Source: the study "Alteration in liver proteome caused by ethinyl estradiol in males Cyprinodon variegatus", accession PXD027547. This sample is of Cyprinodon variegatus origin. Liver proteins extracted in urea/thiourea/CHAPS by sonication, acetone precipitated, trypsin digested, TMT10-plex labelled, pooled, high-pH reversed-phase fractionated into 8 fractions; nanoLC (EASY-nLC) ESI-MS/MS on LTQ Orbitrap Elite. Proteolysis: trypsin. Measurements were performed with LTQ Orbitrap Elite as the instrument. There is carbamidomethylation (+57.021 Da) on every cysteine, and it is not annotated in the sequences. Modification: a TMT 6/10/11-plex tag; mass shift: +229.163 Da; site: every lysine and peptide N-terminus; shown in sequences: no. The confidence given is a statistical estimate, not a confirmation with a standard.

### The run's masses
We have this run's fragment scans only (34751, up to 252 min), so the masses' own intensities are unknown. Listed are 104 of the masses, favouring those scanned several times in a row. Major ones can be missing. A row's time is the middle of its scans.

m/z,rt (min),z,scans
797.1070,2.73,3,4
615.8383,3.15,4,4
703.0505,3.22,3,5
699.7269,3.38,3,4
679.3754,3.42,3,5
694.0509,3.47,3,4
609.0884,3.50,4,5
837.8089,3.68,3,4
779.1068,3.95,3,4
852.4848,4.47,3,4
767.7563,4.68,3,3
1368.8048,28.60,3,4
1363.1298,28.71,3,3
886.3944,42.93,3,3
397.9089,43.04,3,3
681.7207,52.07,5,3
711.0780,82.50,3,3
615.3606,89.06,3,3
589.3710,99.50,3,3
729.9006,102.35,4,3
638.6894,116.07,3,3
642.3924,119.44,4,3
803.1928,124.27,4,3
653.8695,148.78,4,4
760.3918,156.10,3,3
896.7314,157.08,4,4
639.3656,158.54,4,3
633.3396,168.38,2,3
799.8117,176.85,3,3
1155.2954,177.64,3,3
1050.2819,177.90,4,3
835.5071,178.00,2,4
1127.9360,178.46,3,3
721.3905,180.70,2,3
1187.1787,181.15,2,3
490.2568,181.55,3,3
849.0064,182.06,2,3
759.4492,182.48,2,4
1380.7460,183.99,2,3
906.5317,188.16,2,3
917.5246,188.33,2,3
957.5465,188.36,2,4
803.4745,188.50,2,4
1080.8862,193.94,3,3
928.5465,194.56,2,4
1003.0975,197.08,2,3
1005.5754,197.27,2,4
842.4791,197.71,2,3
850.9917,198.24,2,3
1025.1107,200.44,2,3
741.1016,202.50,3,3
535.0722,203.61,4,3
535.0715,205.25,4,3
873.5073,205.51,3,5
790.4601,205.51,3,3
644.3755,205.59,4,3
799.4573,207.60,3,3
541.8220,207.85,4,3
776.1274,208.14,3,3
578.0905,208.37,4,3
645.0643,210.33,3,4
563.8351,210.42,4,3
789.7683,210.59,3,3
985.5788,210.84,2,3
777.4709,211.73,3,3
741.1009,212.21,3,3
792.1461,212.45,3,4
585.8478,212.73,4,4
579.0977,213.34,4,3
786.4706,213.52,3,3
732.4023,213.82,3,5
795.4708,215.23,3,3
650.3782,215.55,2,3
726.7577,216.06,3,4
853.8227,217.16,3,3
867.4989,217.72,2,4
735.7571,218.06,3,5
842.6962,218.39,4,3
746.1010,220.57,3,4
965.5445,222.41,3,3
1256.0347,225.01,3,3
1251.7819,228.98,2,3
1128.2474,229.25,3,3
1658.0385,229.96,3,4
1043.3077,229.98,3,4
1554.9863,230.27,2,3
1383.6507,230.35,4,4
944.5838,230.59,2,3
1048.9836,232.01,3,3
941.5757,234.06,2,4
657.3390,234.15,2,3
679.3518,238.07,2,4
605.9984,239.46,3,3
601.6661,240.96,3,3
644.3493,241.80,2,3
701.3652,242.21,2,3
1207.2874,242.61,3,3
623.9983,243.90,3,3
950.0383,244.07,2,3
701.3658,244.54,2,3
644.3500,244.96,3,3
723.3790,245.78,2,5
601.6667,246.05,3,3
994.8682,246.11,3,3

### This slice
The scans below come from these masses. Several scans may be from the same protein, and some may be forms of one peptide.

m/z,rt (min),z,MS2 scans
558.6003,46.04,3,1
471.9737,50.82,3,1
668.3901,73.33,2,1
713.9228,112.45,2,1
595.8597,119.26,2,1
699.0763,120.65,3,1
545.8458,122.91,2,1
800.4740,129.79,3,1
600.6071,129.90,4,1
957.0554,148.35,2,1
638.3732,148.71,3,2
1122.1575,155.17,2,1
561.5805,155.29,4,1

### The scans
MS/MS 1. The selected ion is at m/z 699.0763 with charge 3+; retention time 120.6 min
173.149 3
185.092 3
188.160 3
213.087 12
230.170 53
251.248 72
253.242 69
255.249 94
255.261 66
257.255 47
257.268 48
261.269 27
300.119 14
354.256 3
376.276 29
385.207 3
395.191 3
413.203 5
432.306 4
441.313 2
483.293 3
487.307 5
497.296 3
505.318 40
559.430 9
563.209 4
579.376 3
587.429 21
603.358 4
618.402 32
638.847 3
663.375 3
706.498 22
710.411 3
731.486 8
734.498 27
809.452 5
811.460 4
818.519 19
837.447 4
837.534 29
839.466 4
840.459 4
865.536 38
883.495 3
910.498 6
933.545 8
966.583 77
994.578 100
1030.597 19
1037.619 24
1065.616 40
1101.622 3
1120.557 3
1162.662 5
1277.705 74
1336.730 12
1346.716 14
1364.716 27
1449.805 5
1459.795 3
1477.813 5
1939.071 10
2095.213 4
Annotation: 376.276 y(1) +K; 505.318 y(2) +E; 618.402 y(3) +I; 731.486 y(4) +L; 818.519 y(5) +S; 933.545 y(6) +D; 1030.597 y(7) +P; 587.429 b(1) +K; 734.498 b(2) +F; 865.536 b(3) +M; 994.578 b(4) +E; 1065.616 b(5) +A; 1162.662 b(6) +P; 1277.705 b(7) +D; 1364.716 b(8) +S; 1477.813 b(9) +L; 487.307 y(2)-H2O; 1346.716 b(8)-H2O; 1459.795 b(9)-H2O; 559.430 a(1); 706.498 a(2); 837.534 a(3); 966.583 a(4); 1037.619 a(5); 1336.730 a(8); 2095.213 precursor; 185.092 internal PD-CO; 213.087 internal PD; 300.119 internal PDS; 413.203 internal PDSL; 230.170 intact tag
Proposed peptide: KFMEAPDSLIEK (confidence 99%)
From: Short chain dehydrogenase/reductase family 16C, member 5a (A0A3Q2DGL0)

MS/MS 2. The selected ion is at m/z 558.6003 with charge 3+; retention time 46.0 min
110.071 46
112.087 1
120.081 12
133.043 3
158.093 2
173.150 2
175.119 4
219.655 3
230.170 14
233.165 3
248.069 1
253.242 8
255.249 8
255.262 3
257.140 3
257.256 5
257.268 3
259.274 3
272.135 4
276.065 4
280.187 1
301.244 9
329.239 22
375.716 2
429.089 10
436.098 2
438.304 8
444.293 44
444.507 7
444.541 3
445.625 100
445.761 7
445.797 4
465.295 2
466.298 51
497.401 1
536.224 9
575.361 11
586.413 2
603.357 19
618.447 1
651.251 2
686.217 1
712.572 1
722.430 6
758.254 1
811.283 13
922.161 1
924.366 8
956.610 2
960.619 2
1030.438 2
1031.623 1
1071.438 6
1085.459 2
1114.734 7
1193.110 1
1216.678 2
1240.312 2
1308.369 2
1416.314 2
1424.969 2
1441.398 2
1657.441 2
Annotation: 175.119 y(1) +R; 536.224 y(4) +CSN; 651.251 y(5) +D; 811.283 y(6) +C; 924.366 y(7) +I; 1071.438 y(8) +F; 329.239 b(1) +V; 466.298 b(2) +H; 603.357 b(3) +H; 375.716 b(4)²⁺ +F; 158.093 y(1)-NH3; 272.135 y(2)-NH3; 301.244 a(1); 438.304 a(2); 575.361 a(3); 248.069 internal CS; 276.065 internal CD; 436.098 internal CDC; 110.071 imm H; 112.087 imm R-NH3; 120.081 imm F; 133.043 imm C(cam); 230.170 intact tag
Proposed peptide: VHHFICDCSNR (confidence 99%)
From: Short chain dehydrogenase/reductase family 16C, member 5a (A0A3Q2DGL0)

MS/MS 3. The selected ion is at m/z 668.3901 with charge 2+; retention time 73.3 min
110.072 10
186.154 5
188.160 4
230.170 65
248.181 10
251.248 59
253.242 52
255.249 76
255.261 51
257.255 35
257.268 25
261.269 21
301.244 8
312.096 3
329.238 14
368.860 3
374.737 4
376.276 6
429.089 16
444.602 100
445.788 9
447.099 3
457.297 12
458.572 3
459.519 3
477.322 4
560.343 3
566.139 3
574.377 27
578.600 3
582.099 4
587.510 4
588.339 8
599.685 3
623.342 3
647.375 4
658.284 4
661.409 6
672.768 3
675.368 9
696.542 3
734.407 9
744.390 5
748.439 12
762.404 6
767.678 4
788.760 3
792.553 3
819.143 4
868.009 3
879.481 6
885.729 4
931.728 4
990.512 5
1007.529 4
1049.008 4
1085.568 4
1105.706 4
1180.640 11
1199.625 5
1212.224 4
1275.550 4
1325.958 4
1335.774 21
Annotation: 376.276 y(1) +K; 477.322 y(2) +T; 574.377 y(3) +P; 661.409 y(4) +S; 748.439 y(5) +S; 879.481 y(6) +M; 1007.529 y(7) +Q; 329.238 b(1) +V; 457.297 b(2) +Q; 588.339 b(3) +M; 675.368 b(4) +S; 762.404 b(5) +S; 990.512 y(7)-NH3; 744.390 b(5)-H2O; 301.244 a(1); 560.343 a(3); 647.375 a(4); 734.407 a(5); 1335.774 precursor; 230.170 intact tag
Proposed peptide: VQMSSPTK (confidence 99%)
From: alpha-mannosidase (A0A3Q2GKK0)

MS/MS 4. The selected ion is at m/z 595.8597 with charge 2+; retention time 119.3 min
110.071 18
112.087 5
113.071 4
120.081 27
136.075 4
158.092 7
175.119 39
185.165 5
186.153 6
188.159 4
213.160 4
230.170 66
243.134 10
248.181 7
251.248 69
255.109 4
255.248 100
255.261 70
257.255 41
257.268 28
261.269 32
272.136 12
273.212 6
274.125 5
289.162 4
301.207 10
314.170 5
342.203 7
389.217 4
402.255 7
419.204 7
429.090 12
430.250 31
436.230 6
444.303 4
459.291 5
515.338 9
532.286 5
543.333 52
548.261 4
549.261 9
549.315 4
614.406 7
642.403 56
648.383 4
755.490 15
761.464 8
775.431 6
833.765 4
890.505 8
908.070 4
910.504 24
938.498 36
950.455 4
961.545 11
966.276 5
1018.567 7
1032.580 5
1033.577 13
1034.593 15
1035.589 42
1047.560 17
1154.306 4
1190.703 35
Annotation: 175.119 y(1) +R; 289.162 y(2) +N; 436.230 y(3) +F; 549.315 y(4) +I; 648.383 y(5) +V; 761.464 y(6) +L; 890.505 y(7) +E; 301.207 b(1) +A; 430.250 b(2) +E; 543.333 b(3) +L; 642.403 b(4) +V; 755.490 b(5) +I; 158.092 y(1)-NH3; 272.136 y(2)-NH3; 419.204 y(3)-NH3; 532.286 y(4)-NH3; 273.212 a(1); 402.255 a(2); 515.338 a(3); 614.406 a(4); 1190.703 precursor; 342.203 internal ELV; 112.087 imm R-NH3; 120.081 imm F; 230.170 intact tag
Proposed peptide: AELVIFNR (confidence 99%)
From: alpha-mannosidase (A0A3Q2GKK0)

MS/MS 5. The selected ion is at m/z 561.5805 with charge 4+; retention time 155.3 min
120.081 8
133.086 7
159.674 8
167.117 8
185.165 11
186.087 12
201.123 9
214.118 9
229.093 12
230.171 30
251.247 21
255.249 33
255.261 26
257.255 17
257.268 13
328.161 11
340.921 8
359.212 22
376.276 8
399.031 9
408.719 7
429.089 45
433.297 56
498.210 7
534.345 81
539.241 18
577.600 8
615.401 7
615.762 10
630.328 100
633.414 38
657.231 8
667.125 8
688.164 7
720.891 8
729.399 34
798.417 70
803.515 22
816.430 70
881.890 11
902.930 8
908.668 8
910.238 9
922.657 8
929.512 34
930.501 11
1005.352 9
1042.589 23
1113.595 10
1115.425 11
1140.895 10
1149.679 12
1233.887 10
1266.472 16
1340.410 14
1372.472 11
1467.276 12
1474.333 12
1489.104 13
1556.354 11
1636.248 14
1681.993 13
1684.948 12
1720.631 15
Annotation: 376.276 y(1) +K; 433.297 y(2) +G; 534.345 y(3) +T; 633.414 y(4) +V; 803.515 y(6) +GI; 359.212 b(1) +E; 630.328 b(4) +VGD; 729.399 b(5) +V; 816.430 b(6) +S; 929.512 b(7) +I; 1042.589 b(8) +L; 615.401 y(4)-H2O; 798.417 b(6)-H2O; 186.087 internal NA; 201.123 internal SI; 214.118 internal VN; 229.093 internal NN; 328.161 internal VNN; 230.171 intact tag
Proposed peptide: EVGDVSILVNNAGIVTGK (confidence 99%)
From: Short chain dehydrogenase/reductase family 16C, member 5a (A0A3Q2DGL0)

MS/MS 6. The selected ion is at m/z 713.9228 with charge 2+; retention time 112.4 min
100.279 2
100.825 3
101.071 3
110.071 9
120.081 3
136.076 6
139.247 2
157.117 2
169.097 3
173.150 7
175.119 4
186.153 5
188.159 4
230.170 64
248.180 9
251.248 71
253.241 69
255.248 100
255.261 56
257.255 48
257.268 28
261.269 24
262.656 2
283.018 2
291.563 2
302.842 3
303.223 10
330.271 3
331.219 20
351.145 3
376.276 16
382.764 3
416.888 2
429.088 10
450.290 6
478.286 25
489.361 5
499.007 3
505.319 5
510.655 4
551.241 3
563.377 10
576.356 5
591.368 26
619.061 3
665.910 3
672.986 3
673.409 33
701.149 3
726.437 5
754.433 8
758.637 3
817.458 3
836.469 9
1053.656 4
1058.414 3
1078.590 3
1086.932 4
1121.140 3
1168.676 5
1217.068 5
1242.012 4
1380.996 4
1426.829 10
Annotation: 376.276 y(1) +K; 505.319 y(2) +E; 576.356 y(3) +A; 673.409 y(4) +P; 836.469 y(5) +Y; 331.219 b(1) +T; 478.286 b(2) +F; 591.368 b(3) +L; 754.433 b(4) +Y; 303.223 a(1); 450.290 a(2); 563.377 a(3); 726.437 a(4); 1426.829 precursor; 120.081 imm F; 136.076 imm Y; 230.170 intact tag
Proposed peptide: TFLYPAEK (confidence 95%)
From: alpha-mannosidase (A0A3Q2GKK0)

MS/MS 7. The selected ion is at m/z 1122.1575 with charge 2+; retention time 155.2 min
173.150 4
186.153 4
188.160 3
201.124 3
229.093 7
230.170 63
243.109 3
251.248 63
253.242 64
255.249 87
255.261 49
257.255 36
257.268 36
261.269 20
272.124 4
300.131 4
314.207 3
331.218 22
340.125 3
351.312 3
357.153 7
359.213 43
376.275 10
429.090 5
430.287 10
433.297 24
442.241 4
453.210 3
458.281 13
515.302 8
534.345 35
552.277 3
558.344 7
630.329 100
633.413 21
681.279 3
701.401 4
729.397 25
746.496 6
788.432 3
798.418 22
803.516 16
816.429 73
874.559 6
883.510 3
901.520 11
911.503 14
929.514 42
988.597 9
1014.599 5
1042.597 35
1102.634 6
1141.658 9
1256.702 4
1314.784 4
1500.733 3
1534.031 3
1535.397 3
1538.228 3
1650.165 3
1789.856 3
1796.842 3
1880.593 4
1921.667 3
The same neutral mass as scan 5, at another charge and at about the same time. The peaks in common include that scan's b(6), b(7), b(8), y(1), y(2), y(3), y(4) and y(6).
Annotation: 376.275 y(1) +K; 433.297 y(2) +G; 534.345 y(3) +T; 633.413 y(4) +V; 746.496 y(5) +I; 803.516 y(6) +G; 874.559 y(7) +A; 988.597 y(8) +N; 1102.634 y(9) +N; 1314.784 y(11) +LV; 359.213 b(1) +E; 458.281 b(2) +V; 515.302 b(3) +G; 630.329 b(4) +D; 729.397 b(5) +V; 816.429 b(6) +S; 929.514 b(7) +I; 1042.597 b(8) +L; 1141.658 b(9) +V; 798.418 b(6)-H2O; 911.503 b(7)-H2O; 331.218 a(1); 430.287 a(2); 701.401 a(5); 788.432 a(6); 901.520 a(7); 1014.599 a(8); 201.124 internal SI; 229.093 internal NN; 243.109 internal NAG; 272.124 internal VGD; 300.131 internal NNA; 314.207 internal SIL; 357.153 internal NNAG; 230.170 intact tag
Proposed peptide: EVGDVSILVNNAGIVTGK (confidence 99%)
From: Short chain dehydrogenase/reductase family 16C, member 5a (A0A3Q2DGL0)

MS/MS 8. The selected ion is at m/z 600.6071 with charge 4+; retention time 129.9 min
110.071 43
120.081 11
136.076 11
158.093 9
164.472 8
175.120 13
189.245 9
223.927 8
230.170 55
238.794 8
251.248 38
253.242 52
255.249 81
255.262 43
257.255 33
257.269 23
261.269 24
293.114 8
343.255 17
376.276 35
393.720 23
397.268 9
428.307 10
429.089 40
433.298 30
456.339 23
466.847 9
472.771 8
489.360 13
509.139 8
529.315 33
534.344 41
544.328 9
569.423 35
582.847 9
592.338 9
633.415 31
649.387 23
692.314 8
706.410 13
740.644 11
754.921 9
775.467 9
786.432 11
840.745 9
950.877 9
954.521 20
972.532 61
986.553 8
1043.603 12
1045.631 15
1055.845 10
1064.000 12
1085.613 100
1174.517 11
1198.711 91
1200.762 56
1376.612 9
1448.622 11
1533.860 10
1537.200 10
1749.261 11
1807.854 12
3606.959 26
Compared with scan 7, this peptide measures about 156.10 Da heavier. Recurring here: that scan's y(1), y(2), y(3) and y(4). Shifted by that mass: scan 7's b(4) to 786.432 (b(5) here), b(6) to 972.532 (b(7) here), b(7) to 1085.613 (b(8) here), b(8) to 1198.711 (b(9) here).
Annotation: 376.276 y(1) +K; 433.298 y(2) +G; 534.344 y(3) +T; 633.415 y(4) +V; 786.432 b(5); 393.720 b(5)²⁺; 972.532 b(7) +VS; 1085.613 b(8) +I; 1198.711 b(9) +L; 649.387 b(10)²⁺ +V; 706.410 b(11)²⁺ +N; 954.521 b(7)-H2O; 754.921 b(12)-NH3²⁺; 230.170 intact tag
Proposed peptide: REVGDVSILVNNAGIVTGK (confidence 99%)
From: Short chain dehydrogenase/reductase family 16C, member 5a (A0A3Q2DGL0)

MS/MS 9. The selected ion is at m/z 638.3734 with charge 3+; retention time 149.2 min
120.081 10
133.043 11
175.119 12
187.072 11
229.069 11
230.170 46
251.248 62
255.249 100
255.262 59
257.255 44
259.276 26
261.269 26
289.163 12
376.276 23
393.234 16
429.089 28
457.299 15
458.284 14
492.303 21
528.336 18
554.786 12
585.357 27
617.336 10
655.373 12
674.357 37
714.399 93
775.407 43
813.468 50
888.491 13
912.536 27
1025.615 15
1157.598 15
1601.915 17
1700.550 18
Annotation: 175.119 y(1) +R; 617.336 y(7); 674.357 y(8) +G; 775.407 y(9) +T; 888.491 y(10) +I; 457.299 b(2) +NI; 528.336 b(3) +A; 585.357 b(4) +G; 714.399 b(5) +E; 813.468 b(6) +V; 912.536 b(7) +V; 1025.615 b(8) +L; 230.170 intact tag
Proposed peptide: NIAGEVVLITGAGSGIGR (confidence 99%)
From: Short chain dehydrogenase/reductase family 16C, member 5a (A0A3Q2DGL0)

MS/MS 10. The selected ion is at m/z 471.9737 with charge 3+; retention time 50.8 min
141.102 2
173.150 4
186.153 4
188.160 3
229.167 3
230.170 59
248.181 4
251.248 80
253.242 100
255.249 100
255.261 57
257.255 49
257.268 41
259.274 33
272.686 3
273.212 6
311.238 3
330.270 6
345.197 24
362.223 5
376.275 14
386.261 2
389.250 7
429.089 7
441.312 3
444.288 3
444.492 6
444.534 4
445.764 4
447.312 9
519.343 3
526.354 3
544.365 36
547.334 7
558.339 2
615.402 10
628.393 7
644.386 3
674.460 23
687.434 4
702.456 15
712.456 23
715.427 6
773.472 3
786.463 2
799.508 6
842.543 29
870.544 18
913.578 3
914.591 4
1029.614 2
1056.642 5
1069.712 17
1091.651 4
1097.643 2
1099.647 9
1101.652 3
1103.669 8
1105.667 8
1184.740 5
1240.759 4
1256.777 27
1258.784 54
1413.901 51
Annotation: 376.275 y(1) +K; 447.312 y(2) +A; 544.365 y(3) +P; 272.686 y(3)²⁺; 615.402 y(4) +A; 712.456 y(5) +P; 1069.712 y(6) +K; 345.197 b(1) +D; 702.456 b(2) +K; 799.508 b(3) +P; 870.544 b(4) +A; 526.354 y(3)-H2O; 674.460 a(2); 1413.901 precursor; 230.170 intact tag
Proposed peptide: DKPAPAK (confidence 95%)
From: High mobility group nucleosome binding domain 1b (A0A3Q2DRI4)

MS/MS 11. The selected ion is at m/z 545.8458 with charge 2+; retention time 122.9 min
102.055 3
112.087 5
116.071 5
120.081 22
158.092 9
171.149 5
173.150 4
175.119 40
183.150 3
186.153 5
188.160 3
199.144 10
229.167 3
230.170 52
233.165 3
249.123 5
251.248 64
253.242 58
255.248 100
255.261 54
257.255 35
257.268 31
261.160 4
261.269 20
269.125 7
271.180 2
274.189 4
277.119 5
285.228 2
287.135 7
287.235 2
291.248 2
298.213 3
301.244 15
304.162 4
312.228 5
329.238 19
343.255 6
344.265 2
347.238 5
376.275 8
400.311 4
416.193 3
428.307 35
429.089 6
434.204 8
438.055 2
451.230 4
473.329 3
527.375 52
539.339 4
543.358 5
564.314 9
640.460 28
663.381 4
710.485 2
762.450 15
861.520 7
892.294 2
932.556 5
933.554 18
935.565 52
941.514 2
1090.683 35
Annotation: 175.119 y(1) +R; 304.162 y(2) +E; 451.230 y(3) +F; 564.314 y(4) +L; 663.381 y(5) +V; 762.450 y(6) +V; 329.238 b(1) +V; 428.307 b(2) +V; 527.375 b(3) +V; 640.460 b(4) +L; 158.092 y(1)-NH3; 287.135 y(2)-NH3; 434.204 y(3)-NH3; 301.244 a(1); 400.311 a(2); 1090.683 precursor; 312.228 internal VVL; 102.055 imm E; 112.087 imm R-NH3; 120.081 imm F; 230.170 intact tag
Proposed peptide: VVVLFER (confidence 99%)
From: Pre-mRNA-processing factor 39 (A0A3Q2D3N2)

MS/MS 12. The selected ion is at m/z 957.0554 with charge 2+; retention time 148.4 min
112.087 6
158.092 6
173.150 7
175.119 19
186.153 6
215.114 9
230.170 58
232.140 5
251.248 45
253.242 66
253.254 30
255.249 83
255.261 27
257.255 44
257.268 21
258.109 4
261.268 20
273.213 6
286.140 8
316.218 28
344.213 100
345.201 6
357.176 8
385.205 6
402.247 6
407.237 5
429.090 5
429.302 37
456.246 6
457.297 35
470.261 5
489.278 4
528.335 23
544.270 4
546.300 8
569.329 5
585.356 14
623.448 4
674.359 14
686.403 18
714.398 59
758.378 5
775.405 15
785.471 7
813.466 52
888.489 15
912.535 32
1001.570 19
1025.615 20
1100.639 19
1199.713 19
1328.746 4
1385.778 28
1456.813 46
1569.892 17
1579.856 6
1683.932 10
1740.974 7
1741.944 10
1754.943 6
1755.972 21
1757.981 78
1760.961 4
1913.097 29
The same neutral mass as scan 9, at another charge. Recurring here: that scan's b(5), b(6), b(7), b(8), y(1), y(8), y(9) and y(10).
Annotation: 175.119 y(1) +R; 232.140 y(2) +G; 402.247 y(4) +GI; 489.278 y(5) +S; 546.300 y(6) +G; 674.359 y(8) +GA; 775.405 y(9) +T; 888.489 y(10) +I; 1001.570 y(11) +L; 1100.639 y(12) +V; 1199.713 y(13) +V; 1328.746 y(14) +E; 1385.778 y(15) +G; 1456.813 y(16) +A; 1569.892 y(17) +I; 344.213 b(1) +N; 457.297 b(2) +I; 528.335 b(3) +A; 585.356 b(4) +G; 714.398 b(5) +E; 813.466 b(6) +V; 912.535 b(7) +V; 1025.615 b(8) +L; 158.092 y(1)-NH3; 215.114 y(2)-NH3; 758.378 y(9)-NH3; 316.218 a(1); 429.302 a(2); 686.403 a(5); 785.471 a(6); 1913.097 precursor; 258.109 internal AGE; 286.140 internal GEV; 357.176 internal AGEV; 385.205 internal GEVV; 112.087 imm R-NH3; 230.170 intact tag
Proposed peptide: NIAGEVVLITGAGSGIGR (confidence 99%)
From: Short chain dehydrogenase/reductase family 16C, member 5a (A0A3Q2DGL0)

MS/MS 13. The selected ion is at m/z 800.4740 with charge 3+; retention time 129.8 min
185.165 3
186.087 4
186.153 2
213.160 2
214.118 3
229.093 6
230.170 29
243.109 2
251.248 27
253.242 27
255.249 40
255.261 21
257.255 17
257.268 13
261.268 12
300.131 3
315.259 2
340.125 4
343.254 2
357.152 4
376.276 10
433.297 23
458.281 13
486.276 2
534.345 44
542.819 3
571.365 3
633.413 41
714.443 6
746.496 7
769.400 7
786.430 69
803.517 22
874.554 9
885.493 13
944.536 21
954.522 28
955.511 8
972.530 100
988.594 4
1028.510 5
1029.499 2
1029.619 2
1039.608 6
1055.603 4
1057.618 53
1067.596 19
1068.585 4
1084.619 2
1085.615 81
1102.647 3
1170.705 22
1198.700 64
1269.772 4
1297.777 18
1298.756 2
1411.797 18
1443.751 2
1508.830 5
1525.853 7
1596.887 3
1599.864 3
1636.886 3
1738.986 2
Same neutral mass as scan 8, in a different charge state and at about the same time. Shared peaks include scan 8's b(5), b(7), b(8), b(9), y(1), y(2), y(3) and y(4).
Annotation: 376.276 y(1) +K; 433.297 y(2) +G; 534.345 y(3) +T; 633.413 y(4) +V; 746.496 y(5) +I; 803.517 y(6) +G; 874.554 y(7) +A; 988.594 y(8) +N; 1102.647 y(9) +N; 714.443 y(12)²⁺ +ILV; 786.430 b(5); 885.493 b(6) +V; 972.530 b(7) +S; 1085.615 b(8) +I; 1198.700 b(9) +L; 1297.777 b(10) +V; 1525.853 b(12) +NN; 1596.887 b(13) +A; 542.819 y(9)-H2O²⁺; 769.400 b(5)-NH3; 954.522 b(7)-H2O; 955.511 b(7)-NH3; 1067.596 b(8)-H2O; 1068.585 b(8)-NH3; 1508.830 b(12)-NH3; 1636.886 b(14)-NH3; 944.536 a(7); 1057.618 a(8); 1170.705 a(9); 1269.772 a(10); 185.165 internal LV-CO; 186.087 internal NA; 213.160 internal LV; 214.118 internal VN; 229.093 internal NN; 243.109 internal NAG; 300.131 internal NNA; 357.152 internal NNAG; 230.170 intact tag
Proposed peptide: REVGDVSILVNNAGIVTGK (confidence 99%)
From: Short chain dehydrogenase/reductase family 16C, member 5a (A0A3Q2DGL0)

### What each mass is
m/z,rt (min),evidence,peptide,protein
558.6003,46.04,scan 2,VHHFICDCSNR,"Short chain dehydrogenase/reductase family 16C, member 5a (A0A3Q2DGL0)"
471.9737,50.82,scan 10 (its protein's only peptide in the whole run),DKPAPAK,High mobility group nucleosome binding domain 1b (A0A3Q2DRI4) (rests on one peptide)
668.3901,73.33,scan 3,VQMSSPTK,alpha-mannosidase (A0A3Q2GKK0)
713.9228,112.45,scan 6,TFLYPAEK,alpha-mannosidase (A0A3Q2GKK0)
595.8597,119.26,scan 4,AELVIFNR,alpha-mannosidase (A0A3Q2GKK0)
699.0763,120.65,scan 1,KFMEAPDSLIEK,"Short chain dehydrogenase/reductase family 16C, member 5a (A0A3Q2DGL0)"
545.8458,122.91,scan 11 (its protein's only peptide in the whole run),VVVLFER,Pre-mRNA-processing factor 39 (A0A3Q2D3N2) (rests on one peptide)
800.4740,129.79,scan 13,REVGDVSILVNNAGIVTGK,"Short chain dehydrogenase/reductase family 16C, member 5a (A0A3Q2DGL0)"
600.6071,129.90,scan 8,REVGDVSILVNNAGIVTGK,"Short chain dehydrogenase/reductase family 16C, member 5a (A0A3Q2DGL0)"
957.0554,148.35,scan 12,NIAGEVVLITGAGSGIGR,"Short chain dehydrogenase/reductase family 16C, member 5a (A0A3Q2DGL0)"
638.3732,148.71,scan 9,NIAGEVVLITGAGSGIGR,"Short chain dehydrogenase/reductase family 16C, member 5a (A0A3Q2DGL0)"
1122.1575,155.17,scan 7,EVGDVSILVNNAGIVTGK,"Short chain dehydrogenase/reductase family 16C, member 5a (A0A3Q2DGL0)"
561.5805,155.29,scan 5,EVGDVSILVNNAGIVTGK,"Short chain dehydrogenase/reductase family 16C, member 5a (A0A3Q2DGL0)"

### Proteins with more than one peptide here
- Scans 1, 2, 5, 7, 8, 9, 12 and 13: 5 peptides of Short chain dehydrogenase/reductase family 16C, member 5a (A0A3Q2DGL0). These scans cover residues 33-50, 88-98 and 110-140 of its 306 residues.
- Scans 3, 4 and 6: 3 peptides of alpha-mannosidase (A0A3Q2GKK0). These scans cover residues 176-183, 488-495 and 556-563 of its 1022 residues.